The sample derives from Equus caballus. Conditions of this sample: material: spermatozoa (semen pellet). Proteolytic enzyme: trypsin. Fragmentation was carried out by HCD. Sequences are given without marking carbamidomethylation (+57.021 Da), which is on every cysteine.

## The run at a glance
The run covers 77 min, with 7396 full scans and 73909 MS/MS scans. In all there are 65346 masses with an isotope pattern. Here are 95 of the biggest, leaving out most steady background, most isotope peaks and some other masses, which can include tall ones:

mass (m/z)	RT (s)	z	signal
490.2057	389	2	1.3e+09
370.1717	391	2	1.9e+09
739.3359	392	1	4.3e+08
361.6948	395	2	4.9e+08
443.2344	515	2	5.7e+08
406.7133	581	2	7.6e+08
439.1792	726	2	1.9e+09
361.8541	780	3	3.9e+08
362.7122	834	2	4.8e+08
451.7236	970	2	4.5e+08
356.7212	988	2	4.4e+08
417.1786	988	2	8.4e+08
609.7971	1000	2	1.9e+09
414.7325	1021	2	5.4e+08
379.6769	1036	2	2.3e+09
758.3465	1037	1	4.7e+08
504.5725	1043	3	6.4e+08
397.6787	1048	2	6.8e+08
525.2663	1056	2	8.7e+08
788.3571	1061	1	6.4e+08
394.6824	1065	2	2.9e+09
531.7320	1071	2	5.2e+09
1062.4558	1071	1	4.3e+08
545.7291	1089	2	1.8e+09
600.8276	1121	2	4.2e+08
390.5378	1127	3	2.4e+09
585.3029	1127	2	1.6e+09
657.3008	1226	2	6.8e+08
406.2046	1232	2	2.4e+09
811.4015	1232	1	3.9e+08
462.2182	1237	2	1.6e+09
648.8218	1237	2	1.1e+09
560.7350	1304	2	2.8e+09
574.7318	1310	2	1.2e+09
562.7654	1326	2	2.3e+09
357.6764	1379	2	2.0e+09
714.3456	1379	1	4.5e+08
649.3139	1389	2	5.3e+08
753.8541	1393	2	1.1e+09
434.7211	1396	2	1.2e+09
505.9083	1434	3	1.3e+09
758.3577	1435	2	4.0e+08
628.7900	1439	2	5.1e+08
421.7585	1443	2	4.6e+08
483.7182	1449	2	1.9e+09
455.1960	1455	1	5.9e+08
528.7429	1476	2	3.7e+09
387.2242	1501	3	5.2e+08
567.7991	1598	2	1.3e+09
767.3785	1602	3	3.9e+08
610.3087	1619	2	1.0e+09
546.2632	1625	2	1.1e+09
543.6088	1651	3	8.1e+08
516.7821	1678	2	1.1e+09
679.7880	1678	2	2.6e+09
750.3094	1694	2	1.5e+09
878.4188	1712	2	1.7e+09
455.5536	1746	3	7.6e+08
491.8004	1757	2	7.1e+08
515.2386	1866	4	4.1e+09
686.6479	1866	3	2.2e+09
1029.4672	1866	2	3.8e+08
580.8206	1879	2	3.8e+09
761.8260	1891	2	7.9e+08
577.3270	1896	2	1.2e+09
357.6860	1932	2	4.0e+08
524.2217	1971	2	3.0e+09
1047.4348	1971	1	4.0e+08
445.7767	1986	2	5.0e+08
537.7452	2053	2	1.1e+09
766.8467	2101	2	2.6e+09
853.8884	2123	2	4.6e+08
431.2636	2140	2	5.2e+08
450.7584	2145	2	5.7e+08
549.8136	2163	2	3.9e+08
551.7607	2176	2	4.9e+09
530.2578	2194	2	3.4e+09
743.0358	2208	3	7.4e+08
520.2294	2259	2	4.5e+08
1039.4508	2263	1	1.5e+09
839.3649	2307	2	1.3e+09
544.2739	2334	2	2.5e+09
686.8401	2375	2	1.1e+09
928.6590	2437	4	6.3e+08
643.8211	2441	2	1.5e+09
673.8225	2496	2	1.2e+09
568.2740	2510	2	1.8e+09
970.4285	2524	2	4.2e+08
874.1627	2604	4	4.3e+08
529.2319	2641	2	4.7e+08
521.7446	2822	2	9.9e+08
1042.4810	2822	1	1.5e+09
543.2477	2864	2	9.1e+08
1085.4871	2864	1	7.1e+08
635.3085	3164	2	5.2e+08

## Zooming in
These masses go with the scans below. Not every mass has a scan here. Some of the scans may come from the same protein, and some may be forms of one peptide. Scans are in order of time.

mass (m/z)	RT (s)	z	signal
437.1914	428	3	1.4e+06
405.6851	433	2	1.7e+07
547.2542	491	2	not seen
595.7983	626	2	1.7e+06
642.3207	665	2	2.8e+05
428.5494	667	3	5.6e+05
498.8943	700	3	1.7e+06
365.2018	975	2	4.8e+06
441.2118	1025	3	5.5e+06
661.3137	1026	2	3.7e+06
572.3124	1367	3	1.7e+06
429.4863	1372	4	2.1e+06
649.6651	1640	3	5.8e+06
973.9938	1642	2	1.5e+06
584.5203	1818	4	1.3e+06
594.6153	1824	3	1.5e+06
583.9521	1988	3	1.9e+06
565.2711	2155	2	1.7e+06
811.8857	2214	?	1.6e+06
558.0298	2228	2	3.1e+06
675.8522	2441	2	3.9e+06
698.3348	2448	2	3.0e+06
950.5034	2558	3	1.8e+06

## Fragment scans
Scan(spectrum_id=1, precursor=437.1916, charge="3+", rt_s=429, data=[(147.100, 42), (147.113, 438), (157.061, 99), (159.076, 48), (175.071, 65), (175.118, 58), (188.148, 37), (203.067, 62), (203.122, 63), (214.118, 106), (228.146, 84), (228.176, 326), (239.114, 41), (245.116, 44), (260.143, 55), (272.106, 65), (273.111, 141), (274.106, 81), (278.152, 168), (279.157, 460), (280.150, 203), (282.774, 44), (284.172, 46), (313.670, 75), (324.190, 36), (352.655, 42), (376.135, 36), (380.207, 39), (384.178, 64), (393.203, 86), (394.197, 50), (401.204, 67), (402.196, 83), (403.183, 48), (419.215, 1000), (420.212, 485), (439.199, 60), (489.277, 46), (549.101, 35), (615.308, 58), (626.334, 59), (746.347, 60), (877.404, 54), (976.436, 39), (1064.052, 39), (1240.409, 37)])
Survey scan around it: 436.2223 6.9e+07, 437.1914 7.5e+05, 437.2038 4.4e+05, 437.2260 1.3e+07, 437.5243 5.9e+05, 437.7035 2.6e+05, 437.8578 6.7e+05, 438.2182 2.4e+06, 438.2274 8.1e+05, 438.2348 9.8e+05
Peak identities: 147.113 [y(1)], 284.172 [y(2)], 615.308 [y(5)], 746.347 [y(6)], 877.404 [y(7)], 439.199 [y(7)^2], 203.067 [b(2)], 175.071 [a(2)]
Top hit: SDMVMMHGHHK (0.99)
From: Precursor peptide (Q28390)

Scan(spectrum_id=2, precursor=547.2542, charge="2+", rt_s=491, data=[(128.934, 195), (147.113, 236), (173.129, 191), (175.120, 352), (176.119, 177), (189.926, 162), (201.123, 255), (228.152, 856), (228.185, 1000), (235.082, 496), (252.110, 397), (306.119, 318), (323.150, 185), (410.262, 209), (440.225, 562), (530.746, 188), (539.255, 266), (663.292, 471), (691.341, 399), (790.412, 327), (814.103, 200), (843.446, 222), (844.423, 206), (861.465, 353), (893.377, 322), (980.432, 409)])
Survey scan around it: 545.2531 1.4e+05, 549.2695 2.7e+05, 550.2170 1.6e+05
Peak identities: 147.113 [y(1)], 663.292 [y(6)], 893.377 [y(8)], 980.432 [y(9)], 201.123 [b(2)], 323.150 [y(6)-18^2], 173.129 [a(2)]
Top hit: LSTEGSDQEK (0.90)
From: Precursor peptide (Q28390)

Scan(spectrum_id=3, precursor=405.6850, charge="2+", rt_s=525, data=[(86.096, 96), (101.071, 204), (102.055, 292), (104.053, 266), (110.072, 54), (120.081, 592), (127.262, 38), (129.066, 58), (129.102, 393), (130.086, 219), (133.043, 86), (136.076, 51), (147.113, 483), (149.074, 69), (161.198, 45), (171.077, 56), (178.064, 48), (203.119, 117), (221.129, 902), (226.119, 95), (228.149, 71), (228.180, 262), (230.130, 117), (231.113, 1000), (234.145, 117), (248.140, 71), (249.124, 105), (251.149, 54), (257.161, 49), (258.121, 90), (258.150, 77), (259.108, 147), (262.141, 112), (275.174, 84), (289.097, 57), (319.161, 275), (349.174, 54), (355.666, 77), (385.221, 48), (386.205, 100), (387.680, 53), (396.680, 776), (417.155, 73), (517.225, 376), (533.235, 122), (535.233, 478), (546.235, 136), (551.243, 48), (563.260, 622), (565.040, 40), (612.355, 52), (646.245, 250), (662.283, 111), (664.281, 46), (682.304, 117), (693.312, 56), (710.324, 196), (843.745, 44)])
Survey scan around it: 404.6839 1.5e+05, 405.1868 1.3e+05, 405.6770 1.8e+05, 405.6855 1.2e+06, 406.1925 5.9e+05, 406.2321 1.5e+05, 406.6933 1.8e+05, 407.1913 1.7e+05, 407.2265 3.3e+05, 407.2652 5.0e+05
Peak identities: 147.113 [y(1)], 262.141 [y(2)], 319.161 [y(3)], 535.233 [y(5)], 682.304 [y(6)], 129.102 [y(1)-18], 130.086 [y(1)-17], 517.225 [y(5)-18], 258.121 [b(2)-18], 259.108 [b(2)-17], 646.245 [b(6)-18], 101.071 [a(1)], 248.140 [a(2)], 396.680 [prec-18^2], 102.055 [immonium E], 120.081 [immonium F]
Top hit: QFSEGDK (0.98)
From: Phosphoglucomutase-1 (PGM1, F6X8Q2)

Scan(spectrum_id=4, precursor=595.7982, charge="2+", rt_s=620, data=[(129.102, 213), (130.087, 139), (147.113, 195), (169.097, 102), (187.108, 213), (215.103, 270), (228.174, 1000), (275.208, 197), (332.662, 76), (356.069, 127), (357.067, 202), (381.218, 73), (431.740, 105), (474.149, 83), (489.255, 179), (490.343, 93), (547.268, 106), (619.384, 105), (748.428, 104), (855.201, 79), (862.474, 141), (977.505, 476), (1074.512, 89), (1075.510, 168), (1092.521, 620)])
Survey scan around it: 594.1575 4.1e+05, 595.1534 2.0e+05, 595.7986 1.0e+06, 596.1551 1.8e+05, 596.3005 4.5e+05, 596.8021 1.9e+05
Peak identities: -
Top hit: no peptide assigned

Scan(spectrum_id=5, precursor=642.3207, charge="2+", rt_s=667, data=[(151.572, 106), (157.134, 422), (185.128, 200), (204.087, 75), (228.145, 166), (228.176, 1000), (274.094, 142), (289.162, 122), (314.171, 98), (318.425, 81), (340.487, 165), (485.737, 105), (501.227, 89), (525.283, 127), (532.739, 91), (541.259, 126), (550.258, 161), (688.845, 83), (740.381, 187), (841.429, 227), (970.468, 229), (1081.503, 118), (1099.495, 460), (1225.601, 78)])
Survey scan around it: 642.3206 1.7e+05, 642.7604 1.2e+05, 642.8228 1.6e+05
Peak identities: 289.162 [y(2)], 525.283 [y(4)], 740.381 [y(6)], 841.429 [y(7)], 970.468 [y(8)], 485.737 [y(8)^2], 550.258 [y(9)^2], 185.128 [b(2)], 314.171 [b(3)], 1081.503 [y(9)-18], 541.259 [y(9)-18^2], 157.134 [a(2)]
Top hit: AIEETSQHVNR (0.99)
From: Transport and Golgi organization protein 1 homolog (LOC100055507, F6SJA9)

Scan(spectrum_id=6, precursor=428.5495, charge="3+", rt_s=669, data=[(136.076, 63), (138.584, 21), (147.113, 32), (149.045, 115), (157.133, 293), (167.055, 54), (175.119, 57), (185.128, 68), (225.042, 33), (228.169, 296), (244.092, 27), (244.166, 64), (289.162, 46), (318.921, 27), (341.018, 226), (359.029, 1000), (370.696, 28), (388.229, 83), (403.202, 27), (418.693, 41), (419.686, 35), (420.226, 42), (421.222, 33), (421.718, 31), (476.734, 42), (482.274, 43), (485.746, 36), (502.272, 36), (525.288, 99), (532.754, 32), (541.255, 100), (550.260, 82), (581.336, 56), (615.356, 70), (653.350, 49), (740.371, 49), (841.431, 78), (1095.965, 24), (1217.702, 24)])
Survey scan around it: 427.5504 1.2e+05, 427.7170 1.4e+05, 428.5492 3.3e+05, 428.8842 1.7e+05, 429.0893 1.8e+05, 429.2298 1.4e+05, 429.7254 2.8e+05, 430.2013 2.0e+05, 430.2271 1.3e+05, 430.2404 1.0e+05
Same neutral mass as scan 5, at another charge and at about the same time. Shared peaks include scan 5's b(2), y(2), y(4), y(6), y(7), y(8)^2 and y(9)^2.
Peak identities: 175.119 [y(1)], 289.162 [y(2)], 388.229 [y(3)], 525.288 [y(4)], 653.350 [y(5)], 740.371 [y(6)], 370.696 [y(6)^2], 841.431 [y(7)], 421.222 [y(7)^2], 485.746 [y(8)^2], 550.260 [y(9)^2], 185.128 [b(2)], 476.734 [y(8)-18^2], 541.255 [y(9)-18^2], 157.133 [a(2)]
Top hit: AIEETSQHVNR (0.99)
From: Transport and Golgi organization protein 1 homolog (LOC100055507, F6SJA9)

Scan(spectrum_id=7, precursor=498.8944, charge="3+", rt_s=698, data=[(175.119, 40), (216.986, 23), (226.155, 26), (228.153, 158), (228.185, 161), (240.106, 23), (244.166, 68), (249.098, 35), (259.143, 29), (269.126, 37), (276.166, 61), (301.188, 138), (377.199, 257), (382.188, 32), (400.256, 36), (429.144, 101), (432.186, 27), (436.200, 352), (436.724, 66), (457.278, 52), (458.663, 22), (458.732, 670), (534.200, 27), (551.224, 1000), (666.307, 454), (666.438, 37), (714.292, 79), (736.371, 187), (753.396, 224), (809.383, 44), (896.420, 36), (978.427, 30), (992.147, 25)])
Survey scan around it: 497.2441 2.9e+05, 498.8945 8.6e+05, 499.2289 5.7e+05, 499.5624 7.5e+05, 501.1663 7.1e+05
Peak identities: -
Top hit: unknown

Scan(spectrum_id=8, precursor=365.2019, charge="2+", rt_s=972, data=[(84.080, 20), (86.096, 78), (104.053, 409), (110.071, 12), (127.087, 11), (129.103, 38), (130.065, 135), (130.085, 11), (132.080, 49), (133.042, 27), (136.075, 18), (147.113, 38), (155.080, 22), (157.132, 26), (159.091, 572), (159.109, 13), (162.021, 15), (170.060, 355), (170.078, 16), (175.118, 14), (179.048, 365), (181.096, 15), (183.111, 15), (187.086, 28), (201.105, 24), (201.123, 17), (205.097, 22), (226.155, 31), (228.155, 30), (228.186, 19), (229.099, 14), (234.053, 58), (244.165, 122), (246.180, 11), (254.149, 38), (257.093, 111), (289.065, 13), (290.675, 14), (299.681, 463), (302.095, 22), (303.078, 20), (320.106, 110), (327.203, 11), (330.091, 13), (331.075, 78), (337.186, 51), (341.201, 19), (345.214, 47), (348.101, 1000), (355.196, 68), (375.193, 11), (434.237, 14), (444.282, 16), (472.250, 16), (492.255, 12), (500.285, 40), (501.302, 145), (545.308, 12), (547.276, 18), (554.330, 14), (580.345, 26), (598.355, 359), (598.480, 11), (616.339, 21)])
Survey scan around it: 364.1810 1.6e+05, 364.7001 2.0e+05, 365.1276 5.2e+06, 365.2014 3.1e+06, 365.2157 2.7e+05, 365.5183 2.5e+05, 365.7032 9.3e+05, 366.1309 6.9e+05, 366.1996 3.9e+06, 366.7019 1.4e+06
Peak identities: 147.113 [y(1)], 244.165 [y(2)], 345.214 [y(3)], 444.282 [y(4)], 501.302 [y(5)], 598.355 [y(6)], 299.681 [y(6)^2], 229.099 [b(2)], 129.103 [y(1)-18], 130.085 [y(1)-17], 226.155 [y(2)-18], 327.203 [y(3)-18], 580.345 [y(6)-18], 290.675 [y(6)-18^2], 201.105 [a(2)], 254.149 [int. PGV], 355.196 [int. PGVT], 84.080 [immonium K-17], 104.053 [immonium M]
Top hit: MPGVTPK (0.99)
From: Precursor peptide (Q28390)

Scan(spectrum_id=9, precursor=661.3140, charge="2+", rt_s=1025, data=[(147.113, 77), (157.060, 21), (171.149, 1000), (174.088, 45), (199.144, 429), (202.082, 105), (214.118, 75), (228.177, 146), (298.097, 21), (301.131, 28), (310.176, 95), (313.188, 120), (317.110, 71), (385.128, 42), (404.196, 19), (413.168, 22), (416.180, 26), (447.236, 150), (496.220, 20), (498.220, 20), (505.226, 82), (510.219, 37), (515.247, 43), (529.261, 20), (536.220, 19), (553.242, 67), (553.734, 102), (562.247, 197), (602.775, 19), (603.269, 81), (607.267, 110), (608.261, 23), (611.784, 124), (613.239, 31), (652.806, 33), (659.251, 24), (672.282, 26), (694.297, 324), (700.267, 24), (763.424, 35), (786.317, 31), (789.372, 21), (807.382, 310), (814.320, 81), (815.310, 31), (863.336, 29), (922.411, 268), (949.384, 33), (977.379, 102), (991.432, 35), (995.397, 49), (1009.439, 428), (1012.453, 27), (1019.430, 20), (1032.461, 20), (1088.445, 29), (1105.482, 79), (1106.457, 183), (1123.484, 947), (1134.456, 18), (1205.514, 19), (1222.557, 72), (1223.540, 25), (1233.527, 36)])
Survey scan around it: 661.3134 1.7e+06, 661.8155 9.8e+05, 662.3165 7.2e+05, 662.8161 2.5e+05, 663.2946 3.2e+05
Peak identities: 147.113 [y(1)], 310.176 [y(2)], 447.236 [y(3)], 607.267 [y(4)], 694.297 [y(5)], 807.382 [y(6)], 404.196 [y(6)^2], 922.411 [y(7)], 1009.439 [y(8)], 505.226 [y(8)^2], 1123.484 [y(9)], 562.247 [y(9)^2], 1222.557 [y(10)], 611.784 [y(10)^2], 199.144 [b(2)], 313.188 [b(3)], 515.247 [b(5)], 1012.453 [b(9)], 789.372 [y(6)-18], 991.432 [y(8)-18], 496.220 [y(8)-18^2], 1105.482 [y(9)-18], 1106.457 [y(9)-17], 553.242 [y(9)-18^2], 553.734 [y(9)-17^2], 602.775 [y(10)-18^2], 603.269 [y(10)-17^2], 498.220 [b(5)-17], 171.149 [a(2)], 652.806 [prec-17^2], 174.088 [int. NS-28], 202.082 [int. NS], 214.118 [int. VN], 298.097 [int. CH], 301.131 [int. HY], 317.110 [int. NSD], 385.128 [int. SCH], 416.180 [int. VNSD]
Top hit: VVNSDLSCHYK (0.99)
From: Precursor peptide (Q28390)

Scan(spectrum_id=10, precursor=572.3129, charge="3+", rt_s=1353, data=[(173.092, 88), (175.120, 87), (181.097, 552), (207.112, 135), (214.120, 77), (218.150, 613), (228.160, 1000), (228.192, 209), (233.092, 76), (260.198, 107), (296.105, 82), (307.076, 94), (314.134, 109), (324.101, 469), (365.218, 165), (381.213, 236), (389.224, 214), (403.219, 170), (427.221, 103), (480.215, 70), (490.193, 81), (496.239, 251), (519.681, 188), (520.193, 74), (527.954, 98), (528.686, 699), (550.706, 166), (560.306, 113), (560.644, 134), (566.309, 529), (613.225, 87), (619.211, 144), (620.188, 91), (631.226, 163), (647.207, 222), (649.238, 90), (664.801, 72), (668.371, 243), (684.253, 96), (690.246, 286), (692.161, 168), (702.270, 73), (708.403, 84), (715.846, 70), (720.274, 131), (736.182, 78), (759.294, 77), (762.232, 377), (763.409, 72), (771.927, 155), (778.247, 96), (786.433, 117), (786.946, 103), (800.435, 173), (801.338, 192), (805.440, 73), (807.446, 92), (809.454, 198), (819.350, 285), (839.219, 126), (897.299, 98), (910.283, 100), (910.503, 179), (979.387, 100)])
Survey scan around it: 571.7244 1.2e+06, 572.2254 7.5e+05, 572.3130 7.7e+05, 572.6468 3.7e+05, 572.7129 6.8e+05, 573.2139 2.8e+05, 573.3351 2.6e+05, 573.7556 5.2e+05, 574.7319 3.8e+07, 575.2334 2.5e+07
Peak identities: 708.403 [y(6)], 809.454 [y(7)], 910.503 [y(8)], 771.927 [y(13)^2], 807.446 [y(14)^2], 173.092 [b(2)], 668.371 [b(6)], 805.440 [b(7)], 403.219 [b(7)^2], 800.435 [b(14)^2], 763.409 [y(13)-17^2], 566.309 [prec-18^3]
Top hit: TALRPEHTTLRPPEP (0.99)
From: Ammonium transporter Rh type C (RHCG, F6Q0U3)

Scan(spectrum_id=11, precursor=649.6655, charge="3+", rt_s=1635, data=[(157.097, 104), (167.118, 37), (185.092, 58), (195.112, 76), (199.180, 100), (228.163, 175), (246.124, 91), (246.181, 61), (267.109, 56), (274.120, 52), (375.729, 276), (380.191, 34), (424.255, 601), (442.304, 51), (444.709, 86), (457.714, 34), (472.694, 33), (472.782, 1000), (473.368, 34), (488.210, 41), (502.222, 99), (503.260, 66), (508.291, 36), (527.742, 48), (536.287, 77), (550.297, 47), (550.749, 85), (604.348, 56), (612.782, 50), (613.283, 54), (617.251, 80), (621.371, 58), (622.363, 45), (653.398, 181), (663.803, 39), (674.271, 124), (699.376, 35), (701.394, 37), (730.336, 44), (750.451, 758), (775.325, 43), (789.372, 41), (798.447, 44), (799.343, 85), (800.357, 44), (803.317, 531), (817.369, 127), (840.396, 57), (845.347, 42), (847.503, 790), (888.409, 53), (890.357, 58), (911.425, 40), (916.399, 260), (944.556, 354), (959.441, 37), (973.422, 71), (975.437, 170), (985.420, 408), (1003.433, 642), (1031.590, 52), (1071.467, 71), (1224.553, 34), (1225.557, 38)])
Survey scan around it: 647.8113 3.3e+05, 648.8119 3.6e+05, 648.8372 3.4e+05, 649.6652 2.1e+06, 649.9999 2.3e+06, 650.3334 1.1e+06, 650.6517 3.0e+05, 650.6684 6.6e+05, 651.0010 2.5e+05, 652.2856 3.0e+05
Peak identities: 246.181 [y(2)], 442.304 [y(4)], 653.398 [y(6)], 750.451 [y(7)], 375.729 [y(7)^2], 847.503 [y(8)], 424.255 [y(8)^2], 944.556 [y(9)], 472.782 [y(9)^2], 1031.590 [y(10)], 674.271 [b(6)], 803.317 [b(7)], 916.399 [b(8)], 1003.433 [b(9)], 502.222 [b(9)^2], 550.749 [b(10)^2], 985.420 [b(9)-18], 775.325 [a(7)], 888.409 [a(8)], 975.437 [a(9)], 157.097 [int. SP-28], 167.118 [int. PP-28], 185.092 [int. SP], 195.112 [int. PP], 488.210 [int. DSRE], 503.260 [int. PPPPN], 604.348 [int. PPNPVV]
Top hit: ADSREDEISPPPPNPVVK (0.99)
From: cAMP-dependent protein kinase type I-alpha regulatory subunit (PRKAR1A, A0A9L0TGY4)

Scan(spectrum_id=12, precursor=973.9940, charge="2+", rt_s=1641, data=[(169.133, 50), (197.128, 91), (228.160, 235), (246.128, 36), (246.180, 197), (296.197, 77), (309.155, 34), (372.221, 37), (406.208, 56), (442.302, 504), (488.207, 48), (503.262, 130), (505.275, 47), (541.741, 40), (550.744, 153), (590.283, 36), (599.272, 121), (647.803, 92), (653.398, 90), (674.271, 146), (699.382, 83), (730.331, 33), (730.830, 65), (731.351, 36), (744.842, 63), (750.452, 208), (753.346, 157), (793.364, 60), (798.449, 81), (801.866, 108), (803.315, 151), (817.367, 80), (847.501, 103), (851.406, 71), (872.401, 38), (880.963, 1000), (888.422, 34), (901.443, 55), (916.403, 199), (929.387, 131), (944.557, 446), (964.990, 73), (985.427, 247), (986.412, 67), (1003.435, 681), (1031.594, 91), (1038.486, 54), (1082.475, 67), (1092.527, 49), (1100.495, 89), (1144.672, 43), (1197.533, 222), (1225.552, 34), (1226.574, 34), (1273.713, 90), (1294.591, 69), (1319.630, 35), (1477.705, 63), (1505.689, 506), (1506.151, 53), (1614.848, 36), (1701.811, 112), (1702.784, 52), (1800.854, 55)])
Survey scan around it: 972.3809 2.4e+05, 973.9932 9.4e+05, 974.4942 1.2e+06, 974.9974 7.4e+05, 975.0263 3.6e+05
Same neutral mass as scan 11, in a different charge state and at about the same time. Shared peaks include that scan's b(10)^2, y(2), y(4), y(6), y(7), y(8), y(9) and y(10).
Peak identities: 246.180 [y(2)], 442.302 [y(4)], 653.398 [y(6)], 750.452 [y(7)], 847.501 [y(8)], 944.557 [y(9)], 1031.594 [y(10)], 1144.672 [y(11)], 1273.713 [y(12)], 880.963 [y(16)^2], 674.271 [b(6)], 803.315 [b(7)], 916.403 [b(8)], 1003.435 [b(9)], 1100.495 [b(10)], 550.744 [b(10)^2], 1197.533 [b(11)], 599.272 [b(11)^2], 1294.591 [b(12)], 647.803 [b(12)^2], 1505.689 [b(14)], 753.346 [b(14)^2], 801.866 [b(15)^2], 1701.811 [b(16)], 851.406 [b(16)^2], 1800.854 [b(17)], 985.427 [b(9)-18], 986.412 [b(9)-17], 1082.475 [b(10)-18], 541.741 [b(10)-18^2], 744.842 [b(14)-17^2], 793.364 [b(15)-17^2], 964.990 [prec-18^2], 169.133 [int. PV-28], 197.128 [int. PV], 296.197 [int. PVV], 309.155 [int. PPN], 406.208 [int. PPPN], 488.207 [int. DSRE], 503.262 [int. PPPPN], 505.275 [int. PPNPV]
Top hit: ADSREDEISPPPPNPVVK (0.99)
From: cAMP-dependent protein kinase type I-alpha regulatory subunit (PRKAR1A, A0A9L0TGY4)

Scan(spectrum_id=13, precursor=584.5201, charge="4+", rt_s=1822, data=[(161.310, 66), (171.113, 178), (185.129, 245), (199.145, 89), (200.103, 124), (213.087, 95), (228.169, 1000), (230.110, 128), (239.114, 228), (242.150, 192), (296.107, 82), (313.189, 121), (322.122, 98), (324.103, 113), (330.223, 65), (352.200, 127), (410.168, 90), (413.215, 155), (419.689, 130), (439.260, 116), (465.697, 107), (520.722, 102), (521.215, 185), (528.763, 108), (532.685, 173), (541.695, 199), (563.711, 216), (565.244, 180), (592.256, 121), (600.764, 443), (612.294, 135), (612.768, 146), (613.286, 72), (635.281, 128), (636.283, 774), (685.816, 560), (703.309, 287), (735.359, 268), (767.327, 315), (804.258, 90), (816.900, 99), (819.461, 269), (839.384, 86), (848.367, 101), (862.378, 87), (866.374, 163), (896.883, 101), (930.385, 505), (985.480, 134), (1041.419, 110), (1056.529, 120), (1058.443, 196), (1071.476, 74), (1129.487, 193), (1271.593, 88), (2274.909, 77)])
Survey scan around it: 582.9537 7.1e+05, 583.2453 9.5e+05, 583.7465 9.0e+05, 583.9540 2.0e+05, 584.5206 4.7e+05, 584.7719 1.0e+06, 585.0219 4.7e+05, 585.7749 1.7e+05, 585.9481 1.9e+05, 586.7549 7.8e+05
Peak identities: 413.215 [y(3)], 767.327 [y(6)], 930.385 [y(7)], 465.697 [y(7)^2], 1058.443 [y(8)], 1129.487 [y(9)], 565.244 [y(9)^2], 600.764 [y(10)^2], 636.283 [y(11)^2], 685.816 [y(12)^2], 735.359 [y(13)^2], 185.129 [b(2)], 703.309 [b(6)], 866.374 [b(7)], 1041.419 [y(8)-17], 520.722 [y(8)-18^2], 521.215 [y(8)-17^2], 592.256 [y(10)-17^2], 848.367 [b(7)-18], 171.113 [int. VA], 199.145 [int. VV], 200.103 [int. AQ], 242.150 [int. VAA], 296.107 [int. CY-28], 313.189 [int. VAAA], 324.103 [int. CY]
Top hit: AIETQCYVVAAAQYGCHHEK (0.99)
From: Deaminated glutathione amidase (NIT1, A0A3Q2I737)

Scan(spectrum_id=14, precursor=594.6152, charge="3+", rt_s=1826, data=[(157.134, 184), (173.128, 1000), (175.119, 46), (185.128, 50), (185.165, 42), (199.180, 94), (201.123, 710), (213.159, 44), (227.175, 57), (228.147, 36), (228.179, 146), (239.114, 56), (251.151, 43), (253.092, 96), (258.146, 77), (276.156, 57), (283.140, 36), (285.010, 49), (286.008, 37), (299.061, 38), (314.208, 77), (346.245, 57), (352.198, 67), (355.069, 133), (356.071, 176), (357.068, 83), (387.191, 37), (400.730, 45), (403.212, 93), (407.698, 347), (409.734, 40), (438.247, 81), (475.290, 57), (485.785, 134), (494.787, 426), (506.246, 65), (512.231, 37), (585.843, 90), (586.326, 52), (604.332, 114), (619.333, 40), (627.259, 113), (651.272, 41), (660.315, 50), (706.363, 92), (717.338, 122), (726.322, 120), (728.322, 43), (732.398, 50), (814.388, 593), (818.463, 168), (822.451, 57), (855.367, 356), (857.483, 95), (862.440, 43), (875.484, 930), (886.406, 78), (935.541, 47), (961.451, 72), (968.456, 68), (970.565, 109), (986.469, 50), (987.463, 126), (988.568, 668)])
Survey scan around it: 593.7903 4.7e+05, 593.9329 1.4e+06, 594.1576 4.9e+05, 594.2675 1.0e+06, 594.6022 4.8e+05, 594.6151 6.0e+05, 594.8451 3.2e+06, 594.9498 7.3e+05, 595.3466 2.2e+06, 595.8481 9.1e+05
Peak identities: 175.119 [y(1)], 403.212 [y(3)], 660.315 [y(5)], 717.338 [y(6)], 814.388 [y(7)], 407.698 [y(7)^2], 239.114 [b(2)], 352.198 [b(3)], 512.231 [b(4)], 627.259 [b(5)], 726.322 [b(6)], 855.367 [b(7)], 968.456 [b(8)], 283.140 [int. PGQ]
Top hit: THLCDVEIPGQEPMR (0.99)
From: Deaminated glutathione amidase (NIT1, A0A3Q2I737)
Likely interfering peptide: SLLGTLEEAKK (2+, m/z 594.85): 201.123 [b(2)], 314.208 [b(3)], 346.245 [y(3)], 475.290 [y(4)], 604.332 [y(5)], 818.463 [y(7)], 875.484 [y(8)], 988.568 [y(9)]

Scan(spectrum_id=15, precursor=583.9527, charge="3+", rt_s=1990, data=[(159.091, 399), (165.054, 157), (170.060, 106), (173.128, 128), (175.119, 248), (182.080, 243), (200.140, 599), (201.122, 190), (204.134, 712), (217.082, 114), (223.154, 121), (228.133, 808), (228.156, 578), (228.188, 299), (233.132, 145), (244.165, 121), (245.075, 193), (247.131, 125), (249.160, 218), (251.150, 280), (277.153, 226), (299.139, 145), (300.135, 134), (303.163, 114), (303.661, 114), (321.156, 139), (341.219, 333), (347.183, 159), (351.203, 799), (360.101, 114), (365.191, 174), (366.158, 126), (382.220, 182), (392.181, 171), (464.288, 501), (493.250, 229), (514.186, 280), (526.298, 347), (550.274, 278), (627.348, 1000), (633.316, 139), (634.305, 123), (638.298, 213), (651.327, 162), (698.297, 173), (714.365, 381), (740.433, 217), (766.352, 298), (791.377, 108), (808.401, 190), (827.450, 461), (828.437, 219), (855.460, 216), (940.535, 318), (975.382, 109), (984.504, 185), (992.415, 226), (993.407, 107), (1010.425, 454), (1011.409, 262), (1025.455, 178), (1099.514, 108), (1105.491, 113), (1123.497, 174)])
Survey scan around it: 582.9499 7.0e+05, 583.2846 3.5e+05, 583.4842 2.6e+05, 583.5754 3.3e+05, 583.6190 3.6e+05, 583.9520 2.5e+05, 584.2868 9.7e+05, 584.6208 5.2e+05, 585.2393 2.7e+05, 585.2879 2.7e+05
Peak identities: 204.134 [y(2)], 351.203 [y(3)], 464.288 [y(4)], 627.348 [y(5)], 740.433 [y(6)], 855.460 [y(7)], 984.504 [y(8)], 1099.514 [y(9)], 251.150 [b(2)], 365.191 [b(3)], 493.250 [b(4)], 247.131 [b(4)^2], 550.274 [b(5)], 651.327 [b(6)], 766.352 [b(7)], 1010.425 [b(9)], 1123.497 [b(10)], 347.183 [b(3)-18], 633.316 [b(6)-18], 634.305 [b(6)-17], 992.415 [b(9)-18], 993.407 [b(9)-17], 1105.491 [b(10)-18], 223.154 [a(2)], 200.140 [int. LN-28], 217.082 [int. TD], 228.133 [int. LN], 245.075 [int. DE], 249.160 [int. IY-28], 277.153 [int. IY], 360.101 [int. DED], 392.181 [int. DIY]
Top hit: HLNQGTDEDIYLFGK (0.99)
From: Beta-galactoside alpha-2,6-sialyltransferase 1 (ST6GAL1, A0A9L0RTW4)

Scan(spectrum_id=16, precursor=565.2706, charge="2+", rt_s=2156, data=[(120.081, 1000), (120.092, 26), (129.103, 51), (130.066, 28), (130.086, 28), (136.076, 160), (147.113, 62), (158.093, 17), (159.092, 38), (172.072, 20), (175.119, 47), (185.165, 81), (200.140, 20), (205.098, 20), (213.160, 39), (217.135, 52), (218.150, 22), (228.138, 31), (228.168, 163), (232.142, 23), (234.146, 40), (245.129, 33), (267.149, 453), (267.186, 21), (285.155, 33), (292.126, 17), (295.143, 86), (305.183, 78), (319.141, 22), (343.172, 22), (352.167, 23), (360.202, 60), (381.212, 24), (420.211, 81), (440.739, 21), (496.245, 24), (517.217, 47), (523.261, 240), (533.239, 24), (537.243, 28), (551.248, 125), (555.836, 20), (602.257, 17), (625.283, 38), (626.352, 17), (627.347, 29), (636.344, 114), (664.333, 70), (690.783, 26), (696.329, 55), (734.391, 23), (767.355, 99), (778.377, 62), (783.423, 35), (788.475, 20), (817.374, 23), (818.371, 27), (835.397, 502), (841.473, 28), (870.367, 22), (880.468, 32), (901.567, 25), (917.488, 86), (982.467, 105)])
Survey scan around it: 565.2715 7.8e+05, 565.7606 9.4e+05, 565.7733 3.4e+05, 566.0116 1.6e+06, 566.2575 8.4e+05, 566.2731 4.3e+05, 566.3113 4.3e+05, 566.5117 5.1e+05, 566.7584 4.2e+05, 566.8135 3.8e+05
Peak identities: 147.113 [y(1)], 234.146 [y(2)], 305.183 [y(3)], 420.211 [y(4)], 551.248 [y(5)], 664.333 [y(6)], 778.377 [y(7)], 835.397 [y(8)], 982.467 [y(9)], 295.143 [b(2)], 352.167 [b(3)], 129.103 [y(1)-18], 130.086 [y(1)-17], 533.239 [y(5)-18], 817.374 [y(8)-18], 818.371 [y(8)-17], 267.149 [a(2)], 172.072 [int. GN], 205.098 [int. FG], 285.155 [int. GNL], 319.141 [int. FGN], 120.081 [immonium F]
Top hit: FFGNLMDASK (0.99)
From: Phosphoglucomutase-1 (PGM1, F6X8Q2)

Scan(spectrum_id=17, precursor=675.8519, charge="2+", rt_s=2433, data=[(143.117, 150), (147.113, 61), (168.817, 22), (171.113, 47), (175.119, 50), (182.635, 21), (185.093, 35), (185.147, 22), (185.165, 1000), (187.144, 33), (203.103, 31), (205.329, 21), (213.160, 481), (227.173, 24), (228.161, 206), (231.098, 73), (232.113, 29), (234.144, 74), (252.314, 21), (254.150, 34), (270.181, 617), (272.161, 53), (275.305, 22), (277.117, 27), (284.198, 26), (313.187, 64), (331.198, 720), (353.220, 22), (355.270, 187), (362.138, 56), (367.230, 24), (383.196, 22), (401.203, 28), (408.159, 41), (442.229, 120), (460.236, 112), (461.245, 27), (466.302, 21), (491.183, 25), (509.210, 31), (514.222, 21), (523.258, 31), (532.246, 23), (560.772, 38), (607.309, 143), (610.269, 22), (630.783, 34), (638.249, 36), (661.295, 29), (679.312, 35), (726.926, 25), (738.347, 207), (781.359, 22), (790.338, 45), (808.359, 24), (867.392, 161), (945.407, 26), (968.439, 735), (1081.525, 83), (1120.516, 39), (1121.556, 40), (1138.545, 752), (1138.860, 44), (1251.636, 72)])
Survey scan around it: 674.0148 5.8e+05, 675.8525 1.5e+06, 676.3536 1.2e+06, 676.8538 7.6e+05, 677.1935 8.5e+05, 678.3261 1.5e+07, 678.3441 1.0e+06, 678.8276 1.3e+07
Peak identities: 147.113 [y(1)], 234.144 [y(2)], 331.198 [y(3)], 460.236 [y(4)], 607.309 [y(5)], 738.347 [y(6)], 867.392 [y(7)], 968.439 [y(8)], 1081.525 [y(9)], 1138.545 [y(10)], 1251.636 [y(11)], 213.160 [b(2)], 270.181 [b(3)], 313.187 [y(3)-18], 442.229 [y(4)-18], 560.772 [y(10)-18^2], 466.302 [b(5)-18], 185.165 [a(2)], 143.117 [int. LG-28], 171.113 [int. LG], 185.093 [int. PS], 203.103 [int. TE-28], 231.098 [int. TE], 254.150 [int. GIT-18], 272.161 [int. GIT], 277.117 [int. FE], 284.198 [int. LGI], 362.138 [int. TEM], 401.203 [int. GITE], 408.159 [int. EMF], 509.210 [int. TEMF]
Top hit: VLGITEMFEPSK (0.99)
From: Glia-derived nexin (LOC111771777, A0A9L0S3D0)

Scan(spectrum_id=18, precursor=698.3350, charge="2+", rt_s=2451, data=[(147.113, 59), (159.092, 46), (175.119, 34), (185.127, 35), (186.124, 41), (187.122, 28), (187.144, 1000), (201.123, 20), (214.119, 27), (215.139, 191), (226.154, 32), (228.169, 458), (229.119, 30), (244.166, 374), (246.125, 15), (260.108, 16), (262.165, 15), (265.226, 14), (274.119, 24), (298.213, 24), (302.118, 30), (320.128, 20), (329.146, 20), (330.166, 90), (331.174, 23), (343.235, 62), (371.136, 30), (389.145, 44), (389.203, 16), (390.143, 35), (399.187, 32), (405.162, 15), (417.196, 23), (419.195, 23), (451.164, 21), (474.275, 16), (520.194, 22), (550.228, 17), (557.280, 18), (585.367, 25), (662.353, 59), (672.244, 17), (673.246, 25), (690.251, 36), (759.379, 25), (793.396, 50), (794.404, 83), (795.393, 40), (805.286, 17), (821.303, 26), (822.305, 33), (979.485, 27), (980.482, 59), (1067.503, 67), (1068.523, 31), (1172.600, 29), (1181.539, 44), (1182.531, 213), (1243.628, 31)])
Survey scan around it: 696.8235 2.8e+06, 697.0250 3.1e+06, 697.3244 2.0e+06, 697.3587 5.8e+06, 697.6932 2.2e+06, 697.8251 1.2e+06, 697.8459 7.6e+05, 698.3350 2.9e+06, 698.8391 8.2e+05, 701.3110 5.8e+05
Peak identities: 147.113 [y(1)], 244.166 [y(2)], 343.235 [y(3)], 474.275 [y(4)], 662.353 [y(6)], 793.396 [y(7)], 979.485 [y(8)], 1181.539 [y(10)], 215.139 [b(2)], 330.166 [b(3)], 417.196 [b(4)], 226.154 [y(2)-18], 399.187 [b(4)-18], 187.144 [a(2)], 389.203 [a(4)], 201.123 [int. ID-28], 229.119 [int. ID], 246.125 [int. SW-28], 274.119 [int. SW], 302.118 [int. MST-18], 320.128 [int. MST], 371.136 [int. DSW-18], 389.145 [int. DSW], 405.162 [int. SWM], 419.195 [int. STMV], 159.092 [immonium W]
Top hit: TIDSWMSTMVPK (0.99)
From: Glia-derived nexin (LOC111771777, A0A9L0S3D0)

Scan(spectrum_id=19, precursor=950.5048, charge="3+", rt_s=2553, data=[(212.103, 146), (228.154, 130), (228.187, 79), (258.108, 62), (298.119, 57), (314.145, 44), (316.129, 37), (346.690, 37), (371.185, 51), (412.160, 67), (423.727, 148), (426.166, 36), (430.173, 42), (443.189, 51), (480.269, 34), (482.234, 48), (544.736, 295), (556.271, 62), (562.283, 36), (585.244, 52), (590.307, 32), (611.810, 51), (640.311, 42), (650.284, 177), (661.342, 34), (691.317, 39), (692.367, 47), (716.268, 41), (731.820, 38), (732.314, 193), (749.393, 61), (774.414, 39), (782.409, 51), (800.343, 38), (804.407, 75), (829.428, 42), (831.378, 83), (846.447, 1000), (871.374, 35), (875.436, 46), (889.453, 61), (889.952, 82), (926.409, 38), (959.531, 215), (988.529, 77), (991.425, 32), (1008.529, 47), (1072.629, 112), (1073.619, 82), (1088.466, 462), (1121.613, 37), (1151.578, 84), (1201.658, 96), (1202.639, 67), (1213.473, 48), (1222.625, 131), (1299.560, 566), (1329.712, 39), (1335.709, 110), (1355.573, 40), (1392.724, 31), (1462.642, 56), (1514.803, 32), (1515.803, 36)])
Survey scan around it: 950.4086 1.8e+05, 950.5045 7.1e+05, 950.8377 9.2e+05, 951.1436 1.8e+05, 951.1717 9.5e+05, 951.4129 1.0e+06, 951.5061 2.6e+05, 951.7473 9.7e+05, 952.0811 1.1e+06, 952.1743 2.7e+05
Peak identities: 482.234 [y(4)], 692.367 [y(6)], 346.690 [y(6)^2], 749.393 [y(7)], 846.447 [y(8)], 423.727 [y(8)^2], 959.531 [y(9)], 480.269 [y(9)^2], 1072.629 [y(10)], 1201.658 [y(11)], 1329.712 [y(12)], 1514.803 [y(14)], 691.317 [b(6)], 804.407 [b(7)], 875.436 [b(8)], 988.529 [b(9)], 1151.578 [b(10)], 1222.625 [b(11)], 611.810 [b(11)^2], 1335.709 [b(12)], 1392.724 [b(13)], 889.453 [b(16)^2], 829.428 [y(8)-17], 212.103 [int. PN], 258.108 [int. QE], 314.145 [int. GQQ], 443.189 [int. GQQE], 590.307 [int. PNQHI], 661.342 [int. PNQHIA], 889.952 [b(16)^2 iso1], 1515.803 [y(14) iso1]
Top hit: VDPNQHIALYAIGQQEIIPGPLYSGR (0.99)
From: Ig-like domain-containing protein (LOC100069277, F6T1X0)

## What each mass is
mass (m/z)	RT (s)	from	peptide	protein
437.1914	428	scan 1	SDMVMMHGHHK	Precursor peptide (Q28390)
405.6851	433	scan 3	QFSEGDK	PGM1
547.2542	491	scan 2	LSTEGSDQEK	Precursor peptide (Q28390)
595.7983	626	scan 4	unknown	-
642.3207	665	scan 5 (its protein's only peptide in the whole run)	AIEETSQHVNR	Transport and Golgi organization protein 1 homolog (F6SJA9) (rests on one peptide)
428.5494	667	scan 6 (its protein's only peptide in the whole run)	AIEETSQHVNR	Transport and Golgi organization protein 1 homolog (F6SJA9) (rests on one peptide)
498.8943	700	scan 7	unknown	-
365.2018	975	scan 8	MPGVTPK	Precursor peptide (Q28390)
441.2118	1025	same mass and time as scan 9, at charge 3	VVNSDLSCHYK	Precursor peptide (Q28390)
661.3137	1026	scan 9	VVNSDLSCHYK	Precursor peptide (Q28390)
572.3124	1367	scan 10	TALRPEHTTLRPPEP	RHCG
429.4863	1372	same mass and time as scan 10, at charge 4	TALRPEHTTLRPPEP	RHCG
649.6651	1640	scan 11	ADSREDEISPPPPNPVVK	PRKAR1A
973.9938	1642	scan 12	ADSREDEISPPPPNPVVK	PRKAR1A
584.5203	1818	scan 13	AIETQCYVVAAAQYGCHHEK	NIT1
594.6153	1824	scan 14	THLCDVEIPGQEPMR	NIT1
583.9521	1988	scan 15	HLNQGTDEDIYLFGK	ST6GAL1
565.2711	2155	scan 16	FFGNLMDASK	PGM1
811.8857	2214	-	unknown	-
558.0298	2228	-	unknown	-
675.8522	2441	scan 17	VLGITEMFEPSK	Glia-derived nexin (A0A9L0S3D0)
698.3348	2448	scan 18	TIDSWMSTMVPK	Glia-derived nexin (A0A9L0S3D0)
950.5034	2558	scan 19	VDPNQHIALYAIGQQEIIPGPLYSGR	Ig-like domain-containing protein (F6T1X0)

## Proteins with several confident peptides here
- Scans 1, 2, 8 and 9: 4 peptides of Precursor peptide (Q28390). These scans cover residues 63-69, 215-225, 353-363 and 987-996 of its 1020 residues.
- Scans 3 and 16: 2 peptides of Phosphoglucomutase-1 (PGM1, F6X8Q2). These scans cover residues 361-370 and 458-464 of its 592 residues.
- Scans 13 and 14: 2 peptides of Deaminated glutathione amidase (NIT1, A0A3Q2I737). These scans cover residues 261-275 and 345-364 of its 426 residues.
- Scans 17 and 18: 2 peptides of Glia-derived nexin (LOC111771777, A0A9L0S3D0). These scans cover residues 308-319 and 342-353 of its 429 residues.